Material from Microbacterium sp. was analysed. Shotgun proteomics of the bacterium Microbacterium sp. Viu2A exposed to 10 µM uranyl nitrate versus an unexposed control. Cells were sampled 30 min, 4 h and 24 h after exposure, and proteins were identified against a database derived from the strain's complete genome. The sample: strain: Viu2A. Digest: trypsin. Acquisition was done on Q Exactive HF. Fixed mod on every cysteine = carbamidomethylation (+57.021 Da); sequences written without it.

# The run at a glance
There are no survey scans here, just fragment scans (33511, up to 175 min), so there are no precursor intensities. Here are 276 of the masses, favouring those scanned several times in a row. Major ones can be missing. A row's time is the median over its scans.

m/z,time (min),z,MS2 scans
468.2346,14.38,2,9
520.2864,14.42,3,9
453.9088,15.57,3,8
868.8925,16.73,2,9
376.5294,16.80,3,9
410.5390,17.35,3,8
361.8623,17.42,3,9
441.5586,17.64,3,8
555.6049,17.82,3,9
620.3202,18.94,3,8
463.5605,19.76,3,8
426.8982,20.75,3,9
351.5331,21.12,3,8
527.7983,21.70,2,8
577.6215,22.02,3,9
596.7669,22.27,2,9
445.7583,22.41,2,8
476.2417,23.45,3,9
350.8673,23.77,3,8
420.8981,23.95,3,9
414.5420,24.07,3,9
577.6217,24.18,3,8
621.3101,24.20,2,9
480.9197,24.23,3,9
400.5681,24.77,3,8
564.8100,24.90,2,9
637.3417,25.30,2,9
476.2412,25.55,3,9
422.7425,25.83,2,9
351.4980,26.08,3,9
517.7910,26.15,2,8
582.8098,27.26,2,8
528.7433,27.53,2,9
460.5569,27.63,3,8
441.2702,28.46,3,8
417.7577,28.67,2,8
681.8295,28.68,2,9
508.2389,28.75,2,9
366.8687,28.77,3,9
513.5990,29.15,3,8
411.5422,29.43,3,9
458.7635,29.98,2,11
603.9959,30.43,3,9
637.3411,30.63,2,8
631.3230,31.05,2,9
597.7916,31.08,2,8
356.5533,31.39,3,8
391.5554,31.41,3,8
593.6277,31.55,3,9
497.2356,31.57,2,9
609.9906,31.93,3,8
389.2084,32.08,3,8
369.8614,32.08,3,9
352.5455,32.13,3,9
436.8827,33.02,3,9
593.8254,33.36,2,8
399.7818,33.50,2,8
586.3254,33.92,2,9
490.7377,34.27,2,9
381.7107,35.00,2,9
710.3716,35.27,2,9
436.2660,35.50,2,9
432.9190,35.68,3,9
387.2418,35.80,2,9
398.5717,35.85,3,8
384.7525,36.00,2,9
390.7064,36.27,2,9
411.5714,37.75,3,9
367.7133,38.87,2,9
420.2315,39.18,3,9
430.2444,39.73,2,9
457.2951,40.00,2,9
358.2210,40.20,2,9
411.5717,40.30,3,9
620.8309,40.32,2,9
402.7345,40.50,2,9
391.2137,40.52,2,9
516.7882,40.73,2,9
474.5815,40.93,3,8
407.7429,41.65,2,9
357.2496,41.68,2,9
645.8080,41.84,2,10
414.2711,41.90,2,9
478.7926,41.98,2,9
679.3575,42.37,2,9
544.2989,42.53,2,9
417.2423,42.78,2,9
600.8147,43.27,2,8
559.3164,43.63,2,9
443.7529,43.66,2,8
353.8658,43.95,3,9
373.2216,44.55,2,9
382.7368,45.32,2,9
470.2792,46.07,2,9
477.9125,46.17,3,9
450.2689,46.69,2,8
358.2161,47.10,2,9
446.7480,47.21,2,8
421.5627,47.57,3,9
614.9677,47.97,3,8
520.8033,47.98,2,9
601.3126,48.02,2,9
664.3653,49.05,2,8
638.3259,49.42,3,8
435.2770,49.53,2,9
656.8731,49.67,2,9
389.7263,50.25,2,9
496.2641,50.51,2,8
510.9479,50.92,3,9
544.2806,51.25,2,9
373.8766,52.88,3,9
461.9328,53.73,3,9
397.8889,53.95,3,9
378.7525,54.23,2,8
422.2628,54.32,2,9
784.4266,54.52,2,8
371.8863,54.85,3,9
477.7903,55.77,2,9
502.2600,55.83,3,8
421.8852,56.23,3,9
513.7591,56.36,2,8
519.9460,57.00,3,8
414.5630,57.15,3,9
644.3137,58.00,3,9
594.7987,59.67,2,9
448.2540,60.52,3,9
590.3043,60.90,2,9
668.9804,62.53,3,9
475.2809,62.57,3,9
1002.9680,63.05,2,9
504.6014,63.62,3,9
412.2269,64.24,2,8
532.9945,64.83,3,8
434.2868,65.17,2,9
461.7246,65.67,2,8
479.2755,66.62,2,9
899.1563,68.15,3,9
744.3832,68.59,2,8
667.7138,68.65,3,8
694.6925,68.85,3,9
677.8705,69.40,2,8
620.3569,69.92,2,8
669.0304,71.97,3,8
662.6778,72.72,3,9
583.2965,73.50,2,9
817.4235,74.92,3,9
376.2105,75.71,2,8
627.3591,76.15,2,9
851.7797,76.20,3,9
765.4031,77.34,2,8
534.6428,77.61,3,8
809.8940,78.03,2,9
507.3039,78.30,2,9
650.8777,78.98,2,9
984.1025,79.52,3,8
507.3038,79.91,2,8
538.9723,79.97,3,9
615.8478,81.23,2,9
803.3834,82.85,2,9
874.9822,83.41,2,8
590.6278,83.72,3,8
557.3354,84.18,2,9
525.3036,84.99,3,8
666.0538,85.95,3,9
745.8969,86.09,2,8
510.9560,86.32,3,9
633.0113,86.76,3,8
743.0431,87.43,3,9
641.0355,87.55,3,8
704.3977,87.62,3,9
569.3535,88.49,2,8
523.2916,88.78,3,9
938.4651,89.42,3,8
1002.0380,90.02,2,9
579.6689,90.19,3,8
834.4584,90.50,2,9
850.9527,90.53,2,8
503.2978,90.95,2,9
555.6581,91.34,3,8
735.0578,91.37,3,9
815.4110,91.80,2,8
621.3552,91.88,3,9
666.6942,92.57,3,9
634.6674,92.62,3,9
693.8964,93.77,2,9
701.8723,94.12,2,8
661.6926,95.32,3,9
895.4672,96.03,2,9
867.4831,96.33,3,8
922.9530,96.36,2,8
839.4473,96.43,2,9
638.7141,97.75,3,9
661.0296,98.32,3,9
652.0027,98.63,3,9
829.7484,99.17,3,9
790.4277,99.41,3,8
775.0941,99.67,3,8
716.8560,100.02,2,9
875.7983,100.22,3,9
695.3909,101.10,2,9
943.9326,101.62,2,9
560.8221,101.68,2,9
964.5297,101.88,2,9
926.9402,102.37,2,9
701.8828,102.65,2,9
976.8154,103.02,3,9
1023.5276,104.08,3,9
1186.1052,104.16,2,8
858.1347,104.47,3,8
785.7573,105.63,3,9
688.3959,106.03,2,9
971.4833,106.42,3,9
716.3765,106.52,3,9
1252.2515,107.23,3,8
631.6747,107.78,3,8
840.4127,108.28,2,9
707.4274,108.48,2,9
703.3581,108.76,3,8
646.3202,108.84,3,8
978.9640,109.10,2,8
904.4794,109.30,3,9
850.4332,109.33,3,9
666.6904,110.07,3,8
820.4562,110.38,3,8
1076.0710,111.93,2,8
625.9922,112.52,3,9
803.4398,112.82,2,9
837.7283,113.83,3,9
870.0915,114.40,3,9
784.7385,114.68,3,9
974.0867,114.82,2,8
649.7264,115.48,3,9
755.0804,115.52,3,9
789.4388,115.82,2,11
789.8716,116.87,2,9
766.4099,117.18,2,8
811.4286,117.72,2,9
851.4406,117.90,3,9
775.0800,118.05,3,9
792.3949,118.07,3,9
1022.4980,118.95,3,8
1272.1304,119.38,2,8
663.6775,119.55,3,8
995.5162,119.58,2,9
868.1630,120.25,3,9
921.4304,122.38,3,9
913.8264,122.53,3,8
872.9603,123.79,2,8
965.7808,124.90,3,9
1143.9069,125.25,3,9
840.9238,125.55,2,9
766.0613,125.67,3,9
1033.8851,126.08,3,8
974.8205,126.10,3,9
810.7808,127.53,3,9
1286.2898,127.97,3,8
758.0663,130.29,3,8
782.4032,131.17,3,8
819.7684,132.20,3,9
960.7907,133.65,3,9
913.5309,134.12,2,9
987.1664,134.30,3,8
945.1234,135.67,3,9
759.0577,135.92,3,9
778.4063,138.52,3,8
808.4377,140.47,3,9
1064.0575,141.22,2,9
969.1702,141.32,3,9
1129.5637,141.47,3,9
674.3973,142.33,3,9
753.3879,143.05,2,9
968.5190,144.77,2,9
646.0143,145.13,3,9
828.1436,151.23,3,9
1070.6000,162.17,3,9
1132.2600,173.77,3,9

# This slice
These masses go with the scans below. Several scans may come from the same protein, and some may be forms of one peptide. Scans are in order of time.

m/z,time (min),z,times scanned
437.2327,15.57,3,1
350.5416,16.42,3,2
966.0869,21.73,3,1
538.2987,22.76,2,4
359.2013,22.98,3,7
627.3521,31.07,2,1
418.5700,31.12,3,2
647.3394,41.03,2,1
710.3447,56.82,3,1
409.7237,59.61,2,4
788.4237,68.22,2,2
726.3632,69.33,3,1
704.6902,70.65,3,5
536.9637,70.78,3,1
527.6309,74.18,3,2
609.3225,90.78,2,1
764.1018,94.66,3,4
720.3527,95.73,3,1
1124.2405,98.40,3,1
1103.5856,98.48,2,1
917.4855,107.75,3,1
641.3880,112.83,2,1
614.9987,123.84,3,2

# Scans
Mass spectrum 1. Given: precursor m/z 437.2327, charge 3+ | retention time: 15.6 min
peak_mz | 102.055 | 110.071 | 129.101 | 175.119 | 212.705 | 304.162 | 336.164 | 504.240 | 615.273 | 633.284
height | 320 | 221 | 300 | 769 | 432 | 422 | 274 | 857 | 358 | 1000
Plausible peptides:
1. KVHAQIEAEER (very likely)
Protein: Uncharacterized protein (NMQ05_02920, A0ACD4B7U6, Microbacterium maritypicum)
Fragment matches: 102.055 (immonium E), 110.071 (immonium H), 175.119 (y1), 304.162 (y2), 504.240 (y4), 615.273 (y5-H2O), 633.284 (y5)

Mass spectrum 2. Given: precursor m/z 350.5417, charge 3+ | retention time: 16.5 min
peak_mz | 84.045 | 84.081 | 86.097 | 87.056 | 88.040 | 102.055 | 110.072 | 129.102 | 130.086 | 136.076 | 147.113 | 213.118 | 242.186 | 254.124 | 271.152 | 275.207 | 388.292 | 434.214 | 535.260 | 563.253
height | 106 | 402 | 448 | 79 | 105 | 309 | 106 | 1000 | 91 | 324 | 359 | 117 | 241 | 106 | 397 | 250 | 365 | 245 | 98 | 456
Plausible peptides:
1. NRYEVLKK (near certain)
Protein: Probable malate:quinone oxidoreductase (mqo, A0A4Y4B1B1, Microbacterium maritypicum)
Fragment matches: 84.045 (immonium E-H2O), 84.081 (immonium K-NH3), 86.097 (immonium L/I), 87.056 (a1), 102.055 (immonium E), 129.102 (y1-H2O), 130.086 (y1-NH3), 136.076 (immonium Y), 147.113 (y1), 242.186 (internal LK), 254.124 (b2-NH3), 271.152 (b2), 275.207 (y2), 388.292 (y3), 434.214 (b3), 535.260 (a4), 563.253 (b4)

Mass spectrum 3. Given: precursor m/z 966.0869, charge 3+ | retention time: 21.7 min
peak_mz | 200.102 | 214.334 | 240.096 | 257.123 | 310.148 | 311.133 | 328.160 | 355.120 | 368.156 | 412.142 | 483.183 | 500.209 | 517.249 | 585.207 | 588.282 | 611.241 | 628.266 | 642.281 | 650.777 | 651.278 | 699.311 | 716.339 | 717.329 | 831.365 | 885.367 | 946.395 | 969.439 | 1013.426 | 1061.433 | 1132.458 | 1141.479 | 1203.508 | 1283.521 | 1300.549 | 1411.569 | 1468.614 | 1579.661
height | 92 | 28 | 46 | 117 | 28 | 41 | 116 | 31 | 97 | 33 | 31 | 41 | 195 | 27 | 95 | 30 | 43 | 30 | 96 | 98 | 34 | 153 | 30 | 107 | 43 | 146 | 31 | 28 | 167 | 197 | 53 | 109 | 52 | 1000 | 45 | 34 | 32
Plausible peptides: none found

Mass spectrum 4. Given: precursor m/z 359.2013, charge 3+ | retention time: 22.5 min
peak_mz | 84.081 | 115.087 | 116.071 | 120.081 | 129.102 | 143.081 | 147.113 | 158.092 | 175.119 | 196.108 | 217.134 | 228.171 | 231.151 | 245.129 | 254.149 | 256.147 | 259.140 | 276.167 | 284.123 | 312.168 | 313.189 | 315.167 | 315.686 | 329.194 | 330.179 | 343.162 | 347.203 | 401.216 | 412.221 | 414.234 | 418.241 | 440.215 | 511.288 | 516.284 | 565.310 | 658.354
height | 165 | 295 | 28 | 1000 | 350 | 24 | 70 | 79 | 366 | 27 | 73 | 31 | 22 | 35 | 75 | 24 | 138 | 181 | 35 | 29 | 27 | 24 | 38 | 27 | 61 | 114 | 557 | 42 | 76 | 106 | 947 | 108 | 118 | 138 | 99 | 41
Plausible peptides:
1. VKGEPFAATR (very likely)
2. KVGEPFAATR (long shot)
The peaks leave doubt about the order of one residue pair.
Protein: Probable malate:quinone oxidoreductase (mqo, A0A4Y4B1B1, Microbacterium maritypicum)
Fragment matches, taking the likeliest candidate: 84.081 (immonium K-NH3), 115.087 (internal AA-CO), 120.081 (immonium F), 143.081 (internal AA), 158.092 (y1-NH3), 175.119 (y1), 217.134 (internal PF-CO), 228.171 (b2), 245.129 (internal PF), 256.147 (b5^2+), 259.140 (y2-NH3), 276.167 (y2), 284.123 (internal GEP), 315.167 (internal KGE), 329.194 (y3-H2O), 330.179 (y3-NH3), 347.203 (y3), 401.216 (y4-NH3), 412.221 (internal KGEP), 414.234 (b4), 418.241 (y4), 511.288 (b5), 565.310 (y5), 658.354 (b6)

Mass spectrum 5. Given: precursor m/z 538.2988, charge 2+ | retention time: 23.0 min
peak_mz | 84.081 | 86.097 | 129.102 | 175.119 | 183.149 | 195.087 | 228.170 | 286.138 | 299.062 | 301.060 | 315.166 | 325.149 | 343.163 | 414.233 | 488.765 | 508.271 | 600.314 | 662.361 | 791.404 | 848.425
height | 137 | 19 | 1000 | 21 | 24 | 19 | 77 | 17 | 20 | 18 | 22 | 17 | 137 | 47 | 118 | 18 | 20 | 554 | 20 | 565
The same neutral mass as scan 4, at another charge. Shared peaks include that scan's b2, b4 and y1.
Plausible peptides:
1. VKGEPFAATR (near certain)
Protein: Probable malate:quinone oxidoreductase (mqo, A0A4Y4B1B1, Microbacterium maritypicum)
Fragment matches: 84.081 (immonium K-NH3), 175.119 (y1), 228.170 (b2), 315.166 (internal KGE), 414.233 (b4), 488.765 (y9^2+), 662.361 (y6), 791.404 (y7), 848.425 (y8)

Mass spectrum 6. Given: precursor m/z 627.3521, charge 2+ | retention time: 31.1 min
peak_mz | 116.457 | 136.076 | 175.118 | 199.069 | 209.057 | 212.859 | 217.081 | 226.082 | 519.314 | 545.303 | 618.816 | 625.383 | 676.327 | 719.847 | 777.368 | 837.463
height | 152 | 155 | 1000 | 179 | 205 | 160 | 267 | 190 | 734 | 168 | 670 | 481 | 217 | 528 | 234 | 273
Plausible peptides:
1. TDSPARPGLIAR (toss-up)
Protein: YihY/virulence factor BrkB family protein (PWF71_10105, A0AAJ5SEQ2, Microbacterium maritypicum), if the peptide is right
Fragment matches: 175.118 (y1), 199.069 (b2-H2O), 217.081 (b2), 519.314 (y10^2+)

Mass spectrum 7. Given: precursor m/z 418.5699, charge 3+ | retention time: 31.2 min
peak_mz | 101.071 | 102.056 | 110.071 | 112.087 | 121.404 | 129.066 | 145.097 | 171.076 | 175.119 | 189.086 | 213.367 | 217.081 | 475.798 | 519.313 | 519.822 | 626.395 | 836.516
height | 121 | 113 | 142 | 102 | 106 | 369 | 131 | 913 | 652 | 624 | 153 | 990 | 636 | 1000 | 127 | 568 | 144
Plausible peptides:
1. TDSPARPGLIAR (very likely)
Protein: YihY/virulence factor BrkB family protein (PWF71_10105, A0AAJ5SEQ2, Microbacterium maritypicum)
Fragment matches: 112.087 (immonium R-NH3), 175.119 (y1), 189.086 (a2), 217.081 (b2), 475.798 (y9^2+), 519.313 (y10^2+), 626.395 (y6), 836.516 (y8-NH3)

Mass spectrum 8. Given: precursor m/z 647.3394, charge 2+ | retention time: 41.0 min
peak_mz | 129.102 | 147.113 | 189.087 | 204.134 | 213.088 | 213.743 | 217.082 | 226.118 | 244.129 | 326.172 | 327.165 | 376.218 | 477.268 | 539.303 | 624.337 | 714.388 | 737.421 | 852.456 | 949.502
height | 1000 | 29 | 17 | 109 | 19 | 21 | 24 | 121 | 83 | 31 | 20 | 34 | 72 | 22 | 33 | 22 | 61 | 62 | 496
Plausible peptides:
1. TDKPDLFTTAGK (near certain)
Protein: Acyl-CoA carboxylase subunit beta (PWF71_05670, A0AAJ5VDB9, Microbacterium maritypicum)
Fragment matches: 129.102 (y1-H2O), 147.113 (y1), 189.087 (a2), 204.134 (y2), 213.088 (internal PD), 217.082 (b2), 244.129 (internal DK), 326.172 (internal PDL), 327.165 (b3-H2O), 376.218 (y4), 477.268 (y5), 539.303 (y10^2+), 624.337 (y6), 737.421 (y7), 852.456 (y8), 949.502 (y9)

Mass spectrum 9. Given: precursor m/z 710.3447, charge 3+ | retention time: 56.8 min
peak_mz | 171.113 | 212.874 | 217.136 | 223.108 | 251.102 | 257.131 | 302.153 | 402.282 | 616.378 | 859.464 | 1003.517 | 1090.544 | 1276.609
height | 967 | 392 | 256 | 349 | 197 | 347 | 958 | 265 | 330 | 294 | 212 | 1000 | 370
Plausible peptides:
1. VAMLSYSTGESGSGADVDKVR (very likely)
Protein: Phosphate acetyltransferase (F6W70_03485, A0AAD3X389, Microbacterium maritypicum)
Fragment matches: 171.113 (b2), 223.108 (internal SY-CO), 251.102 (internal SY), 302.153 (b3), 402.282 (y3), 616.378 (y5), 859.464 (y8), 1003.517 (y10), 1090.544 (y11), 1276.609 (y13)

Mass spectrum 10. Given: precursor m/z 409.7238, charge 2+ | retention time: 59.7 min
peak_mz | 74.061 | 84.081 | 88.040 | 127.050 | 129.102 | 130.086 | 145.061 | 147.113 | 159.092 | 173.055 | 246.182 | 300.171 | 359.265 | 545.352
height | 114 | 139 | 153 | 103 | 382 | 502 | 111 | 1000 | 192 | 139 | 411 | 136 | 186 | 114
Plausible peptides:
1. DGTWLVK (near certain)
Protein: Probable malate:quinone oxidoreductase (mqo, A0A4Y4B1B1, Microbacterium maritypicum)
Fragment matches: 74.061 (immonium T), 84.081 (immonium K-NH3), 88.040 (a1), 129.102 (y1-H2O), 130.086 (y1-NH3), 145.061 (a2), 147.113 (y1), 159.092 (immonium W), 173.055 (b2), 246.182 (y2), 300.171 (internal WL), 359.265 (y3), 545.352 (y4)

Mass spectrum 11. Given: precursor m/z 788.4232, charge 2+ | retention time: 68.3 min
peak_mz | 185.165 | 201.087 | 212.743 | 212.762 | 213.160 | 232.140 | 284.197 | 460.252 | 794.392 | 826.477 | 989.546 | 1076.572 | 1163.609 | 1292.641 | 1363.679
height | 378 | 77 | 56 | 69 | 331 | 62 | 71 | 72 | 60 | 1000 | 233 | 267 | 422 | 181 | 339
Plausible peptides:
1. LVAESSYPAVVVEGR (near certain)
Protein: Cytidylate kinase (cmk, A0A4Y4B8N2, Microbacterium maritypicum)
Fragment matches: 185.165 (a2), 201.087 (internal AE), 213.160 (b2), 232.140 (y2), 284.197 (b3), 460.252 (y4), 826.477 (y8), 989.546 (y9), 1076.572 (y10), 1163.609 (y11), 1292.641 (y12), 1363.679 (y13)

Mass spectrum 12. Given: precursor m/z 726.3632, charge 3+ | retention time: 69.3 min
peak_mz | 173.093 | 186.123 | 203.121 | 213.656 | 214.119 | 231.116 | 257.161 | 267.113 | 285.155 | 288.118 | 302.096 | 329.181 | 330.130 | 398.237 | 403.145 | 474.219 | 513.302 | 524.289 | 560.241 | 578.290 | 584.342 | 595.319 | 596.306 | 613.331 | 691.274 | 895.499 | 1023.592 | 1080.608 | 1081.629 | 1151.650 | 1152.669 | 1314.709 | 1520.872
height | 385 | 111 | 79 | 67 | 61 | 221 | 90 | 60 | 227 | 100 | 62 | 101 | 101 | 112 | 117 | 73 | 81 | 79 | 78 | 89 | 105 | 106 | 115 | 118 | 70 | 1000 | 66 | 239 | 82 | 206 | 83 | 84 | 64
Plausible peptides:
1. TADDVMVMYAGKPVEQAPVR (very likely)
Protein: ABC transporter ATP-binding protein (F6W70_09615, A0AAD4A036, Microbacterium maritypicum)
Fragment matches: 173.093 (b2), 186.123 (y3^2+), 203.121 (internal VM-CO), 231.116 (internal VM), 257.161 (y2-NH3), 288.118 (b3), 302.096 (internal ADD), 330.130 (internal DDV), 403.145 (b4), 895.499 (y8), 1023.592 (y9), 1080.608 (y10), 1151.650 (y11), 1314.709 (y12)

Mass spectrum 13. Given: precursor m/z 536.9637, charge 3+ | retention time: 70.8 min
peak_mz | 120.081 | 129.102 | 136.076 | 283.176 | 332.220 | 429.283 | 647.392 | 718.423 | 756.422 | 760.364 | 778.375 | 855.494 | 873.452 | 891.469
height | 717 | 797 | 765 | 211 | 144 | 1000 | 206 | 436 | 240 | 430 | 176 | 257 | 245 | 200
Plausible peptides:
1. ESYRELLAAFPGKK (very likely)
Protein: Phosphoenolpyruvate-protein phosphotransferase (MLI01_12050, A0A4Y4B7D5, Microbacterium maritypicum)
Fragment matches: 120.081 (immonium F), 129.102 (y1-H2O), 136.076 (immonium Y), 283.176 (internal PGK), 429.283 (y4), 647.392 (y6), 718.423 (y7), 760.364 (b6-H2O), 778.375 (b6), 873.452 (b7-H2O), 891.469 (b7)

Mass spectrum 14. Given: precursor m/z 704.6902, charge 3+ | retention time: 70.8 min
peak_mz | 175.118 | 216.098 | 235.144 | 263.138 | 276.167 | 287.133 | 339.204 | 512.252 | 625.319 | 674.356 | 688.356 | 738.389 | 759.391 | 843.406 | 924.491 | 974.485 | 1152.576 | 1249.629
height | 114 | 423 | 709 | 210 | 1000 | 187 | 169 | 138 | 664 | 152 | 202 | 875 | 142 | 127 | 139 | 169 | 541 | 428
Plausible peptides:
1. VYSQASVGAPPMSVPHLDTR (very likely)
Protein: Probable malate:quinone oxidoreductase (mqo, A0A4Y4B1B1, Microbacterium maritypicum)
Fragment matches: 175.118 (y1), 216.098 (internal SQ), 235.144 (a2), 263.138 (b2), 276.167 (y2), 287.133 (internal SQA), 512.252 (internal PPMSV), 625.319 (y11^2+), 738.389 (y6), 924.491 (y8), 1152.576 (y10), 1249.629 (y11)

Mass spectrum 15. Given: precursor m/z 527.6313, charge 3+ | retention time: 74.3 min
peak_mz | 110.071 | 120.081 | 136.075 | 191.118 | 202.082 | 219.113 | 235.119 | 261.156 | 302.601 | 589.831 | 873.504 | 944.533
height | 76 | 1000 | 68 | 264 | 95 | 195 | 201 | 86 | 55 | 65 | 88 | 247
Plausible peptides:
1. FAAIPHATLIAVDGGK (very likely)
Protein: Alpha/beta hydrolase (PWF71_08835, A0AAJ5V9P6, Microbacterium maritypicum)
Fragment matches: 110.071 (immonium H), 120.081 (immonium F), 191.118 (a2), 219.113 (b2), 235.119 (internal PH), 261.156 (y3), 589.831 (y12^2+), 873.504 (y9), 944.533 (y10)

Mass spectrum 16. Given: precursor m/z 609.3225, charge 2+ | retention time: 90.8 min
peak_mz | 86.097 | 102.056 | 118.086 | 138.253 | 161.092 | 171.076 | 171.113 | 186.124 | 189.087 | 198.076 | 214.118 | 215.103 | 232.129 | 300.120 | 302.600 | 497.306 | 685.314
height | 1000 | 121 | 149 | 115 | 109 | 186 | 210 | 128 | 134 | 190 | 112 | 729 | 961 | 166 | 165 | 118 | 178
Plausible peptides:
1. STEATAAALGINV (very likely)
Protein: Probable malate:quinone oxidoreductase (mqo, A0A4Y4B1B1, Microbacterium maritypicum)
Fragment matches: 86.097 (immonium L/I), 102.056 (immonium E), 118.086 (y1), 161.092 (a2), 171.076 (b2-H2O), 171.113 (internal LG), 189.087 (b2), 214.118 (y2-H2O), 215.103 (y2-NH3), 232.129 (y2), 300.120 (b3-H2O), 685.314 (b8-H2O)

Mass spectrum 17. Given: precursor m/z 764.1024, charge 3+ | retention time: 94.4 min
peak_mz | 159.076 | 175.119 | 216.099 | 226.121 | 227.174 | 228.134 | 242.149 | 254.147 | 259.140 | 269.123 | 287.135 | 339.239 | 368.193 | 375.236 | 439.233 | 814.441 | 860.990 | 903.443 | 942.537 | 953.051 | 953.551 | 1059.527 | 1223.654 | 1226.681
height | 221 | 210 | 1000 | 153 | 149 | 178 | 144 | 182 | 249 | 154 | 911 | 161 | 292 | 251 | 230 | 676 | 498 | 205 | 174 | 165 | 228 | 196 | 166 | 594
Plausible peptides:
1. SAGAVAIGPVLQGLNKPINDLSR (very likely)
Protein: Phosphate acetyltransferase (F6W70_03485, A0AAD3X389, Microbacterium maritypicum)
Fragment matches: 159.076 (b2), 175.119 (y1), 216.099 (b3), 228.134 (internal LN), 242.149 (internal LQ), 259.140 (a4), 269.123 (b4-H2O), 287.135 (b4), 339.239 (internal KPI), 368.193 (b5-H2O), 375.236 (y3), 439.233 (b6-H2O), 814.441 (y7), 860.990 (y16^2+), 942.537 (y8), 953.051 (y18^2+), 953.551 (y18^2+ isotope), 1226.681 (y11)

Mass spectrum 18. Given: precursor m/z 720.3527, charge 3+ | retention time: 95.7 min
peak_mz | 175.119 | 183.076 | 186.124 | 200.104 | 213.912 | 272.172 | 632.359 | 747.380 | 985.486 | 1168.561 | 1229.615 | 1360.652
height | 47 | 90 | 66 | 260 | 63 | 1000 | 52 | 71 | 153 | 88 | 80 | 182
Plausible peptides:
1. AQAETGAAVMMITHDMGVVAR (very likely)
Protein: ABC transporter ATP-binding protein (F6W70_09615, A0AAD4A036, Microbacterium maritypicum)
Fragment matches: 175.119 (y1), 183.076 (b2-NH3), 200.104 (b2), 632.359 (y6), 747.380 (y7), 985.486 (y9), 1229.615 (y11), 1360.652 (y12)

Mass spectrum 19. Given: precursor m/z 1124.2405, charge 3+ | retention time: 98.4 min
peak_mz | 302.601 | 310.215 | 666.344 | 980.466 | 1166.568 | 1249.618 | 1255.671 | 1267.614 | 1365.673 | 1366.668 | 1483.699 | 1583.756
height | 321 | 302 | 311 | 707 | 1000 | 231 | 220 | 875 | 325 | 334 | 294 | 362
Plausible peptides:
1. VTFTSSDNANKLSPVLITSQTSVDQAGLDSFK (toss-up)
Protein: Beta sliding clamp (MLI01_01620, A0A4Y4B4R4, Microbacterium maritypicum), if the peptide is right
Fragment matches: 310.215 (internal PVL), 666.344 (y6), 980.466 (y9), 1166.568 (y11), 1267.614 (y12), 1365.673 (b13), 1366.668 (b13 isotope), 1583.756 (y15)

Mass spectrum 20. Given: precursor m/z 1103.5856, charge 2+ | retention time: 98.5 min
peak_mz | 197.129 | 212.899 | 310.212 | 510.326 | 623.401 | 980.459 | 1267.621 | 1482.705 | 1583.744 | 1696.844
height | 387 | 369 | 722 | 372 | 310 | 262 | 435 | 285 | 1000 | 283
Plausible peptides:
1. LSPVLITSQTSVDQAGLDSFK (very likely)
Protein: Beta sliding clamp (MLI01_01620, A0A4Y4B4R4, Microbacterium maritypicum)
Fragment matches: 197.129 (internal PV), 310.212 (internal PVL), 510.326 (b5), 623.401 (b6), 980.459 (y9), 1267.621 (y12), 1482.705 (y14), 1583.744 (y15), 1696.844 (y16)

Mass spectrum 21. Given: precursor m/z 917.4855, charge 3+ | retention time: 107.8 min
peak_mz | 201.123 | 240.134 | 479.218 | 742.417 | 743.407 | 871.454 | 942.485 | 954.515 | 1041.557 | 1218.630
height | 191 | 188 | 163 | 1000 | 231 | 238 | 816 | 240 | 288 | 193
Plausible peptides:
1. KQLDALGVEYTYVDLVAEPAAADVAK isolated at M+1 (toss-up)
Protein: Glutaredoxin family protein (NMQ05_02665, A0ACD4B7T9, Microbacterium maritypicum), if the peptide is right
Fragment matches: 201.123 (y2-NH3), 240.134 (b2-NH3), 742.417 (y8), 871.454 (y9), 942.485 (y10), 954.515 (b9), 1041.557 (y11), 1218.630 (b11)

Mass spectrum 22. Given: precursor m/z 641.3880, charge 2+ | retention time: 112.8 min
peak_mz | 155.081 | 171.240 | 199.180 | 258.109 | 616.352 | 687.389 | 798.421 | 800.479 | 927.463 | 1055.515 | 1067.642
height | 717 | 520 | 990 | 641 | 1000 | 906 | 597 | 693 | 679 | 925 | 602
Plausible peptides:
1. ITGPLIAWALAR (very likely)
Protein: YihY/virulence factor BrkB family protein (PWF71_10105, A0AAJ5SEQ2, Microbacterium maritypicum)
Fragment matches: 616.352 (y5), 687.389 (y6), 800.479 (y7), 1067.642 (y10)

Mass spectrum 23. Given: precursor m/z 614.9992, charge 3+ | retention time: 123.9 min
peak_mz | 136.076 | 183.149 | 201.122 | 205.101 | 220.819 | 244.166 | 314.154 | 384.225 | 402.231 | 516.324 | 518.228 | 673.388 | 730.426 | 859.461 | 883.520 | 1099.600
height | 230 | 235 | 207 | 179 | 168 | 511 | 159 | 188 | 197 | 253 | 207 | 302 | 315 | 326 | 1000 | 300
Plausible peptides:
1. MTVADIISEPLSAIGTPK (very likely)
Protein: ABC transporter ATP-binding protein (F6W70_09615, A0AAD4A036, Microbacterium maritypicum)
Fragment matches: 201.122 (internal TV), 205.101 (a2), 244.166 (y2), 314.154 (b3-H2O), 384.225 (y4-H2O), 402.231 (y4), 518.228 (b5), 673.388 (y7), 883.520 (y9), 1099.600 (y11)

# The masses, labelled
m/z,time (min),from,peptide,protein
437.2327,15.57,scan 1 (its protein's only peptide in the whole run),KVHAQIEAEER,Uncharacterized protein (A0ACD4B7U6) (rests on one peptide)
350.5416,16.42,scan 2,NRYEVLKK,mqo
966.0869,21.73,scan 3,unknown,-
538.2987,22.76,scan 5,VKGEPFAATR,mqo
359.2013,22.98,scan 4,VKGEPFAATR,mqo
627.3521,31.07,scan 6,TDSPARPGLIAR (uncertain),"YihY/virulence factor BrkB family protein (A0AAJ5SEQ2), if the peptide is right"
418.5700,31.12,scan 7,TDSPARPGLIAR,YihY/virulence factor BrkB family protein (A0AAJ5SEQ2)
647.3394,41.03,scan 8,TDKPDLFTTAGK,Acyl-CoA carboxylase subunit beta (A0AAJ5VDB9)
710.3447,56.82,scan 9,VAMLSYSTGESGSGADVDKVR,Phosphate acetyltransferase (A0AAD3X389)
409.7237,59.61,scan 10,DGTWLVK,mqo
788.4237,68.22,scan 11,LVAESSYPAVVVEGR,cmk
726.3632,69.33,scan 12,TADDVMVMYAGKPVEQAPVR,ABC transporter ATP-binding protein (A0AAD4A036)
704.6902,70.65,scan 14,VYSQASVGAPPMSVPHLDTR,mqo
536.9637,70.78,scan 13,ESYRELLAAFPGKK,Phosphoenolpyruvate-protein phosphotransferase (A0A4Y4B7D5)
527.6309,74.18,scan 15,FAAIPHATLIAVDGGK,Alpha/beta hydrolase (A0AAJ5V9P6)
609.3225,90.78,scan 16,STEATAAALGINV,mqo
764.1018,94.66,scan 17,SAGAVAIGPVLQGLNKPINDLSR,Phosphate acetyltransferase (A0AAD3X389)
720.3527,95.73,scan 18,AQAETGAAVMMITHDMGVVAR,ABC transporter ATP-binding protein (A0AAD4A036)
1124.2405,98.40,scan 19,VTFTSSDNANKLSPVLITSQTSVDQAGLDSFK (uncertain),"Beta sliding clamp (A0A4Y4B4R4), if the peptide is right"
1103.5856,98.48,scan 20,LSPVLITSQTSVDQAGLDSFK,Beta sliding clamp (A0A4Y4B4R4)
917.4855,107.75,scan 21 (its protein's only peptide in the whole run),KQLDALGVEYTYVDLVAEPAAADVAK isolated at M+1 (uncertain),"Glutaredoxin family protein (A0ACD4B7T9), if the peptide is right (rests on one peptide)"
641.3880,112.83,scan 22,ITGPLIAWALAR,YihY/virulence factor BrkB family protein (A0AAJ5SEQ2)
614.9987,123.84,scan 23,MTVADIISEPLSAIGTPK,ABC transporter ATP-binding protein (A0AAD4A036)

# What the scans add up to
- Scans 2, 4, 5, 10, 14 and 16: 5 peptides of Probable malate:quinone oxidoreductase (mqo, A0A4Y4B1B1, Microbacterium maritypicum). These scans cover residues 128-135, 163-172, 213-219, 284-303 and 478-490 of its 490 residues.
- Scans 7 and 22: 2 peptides of YihY/virulence factor BrkB family protein (PWF71_10105, A0AAJ5SEQ2, Microbacterium maritypicum). These scans cover residues 8-31 of its 348 residues. Scan 6 may belong here too.
- Scans 9 and 17: 2 peptides of Phosphate acetyltransferase (F6W70_03485, A0AAD3X389, Microbacterium maritypicum). These scans cover residues 576-596 and 660-682 of its 710 residues.
- Scans 12, 18 and 23: 3 peptides of ABC transporter ATP-binding protein (F6W70_09615, A0AAD4A036, Microbacterium maritypicum). These scans cover residues 199-239 and 466-483 of its 642 residues.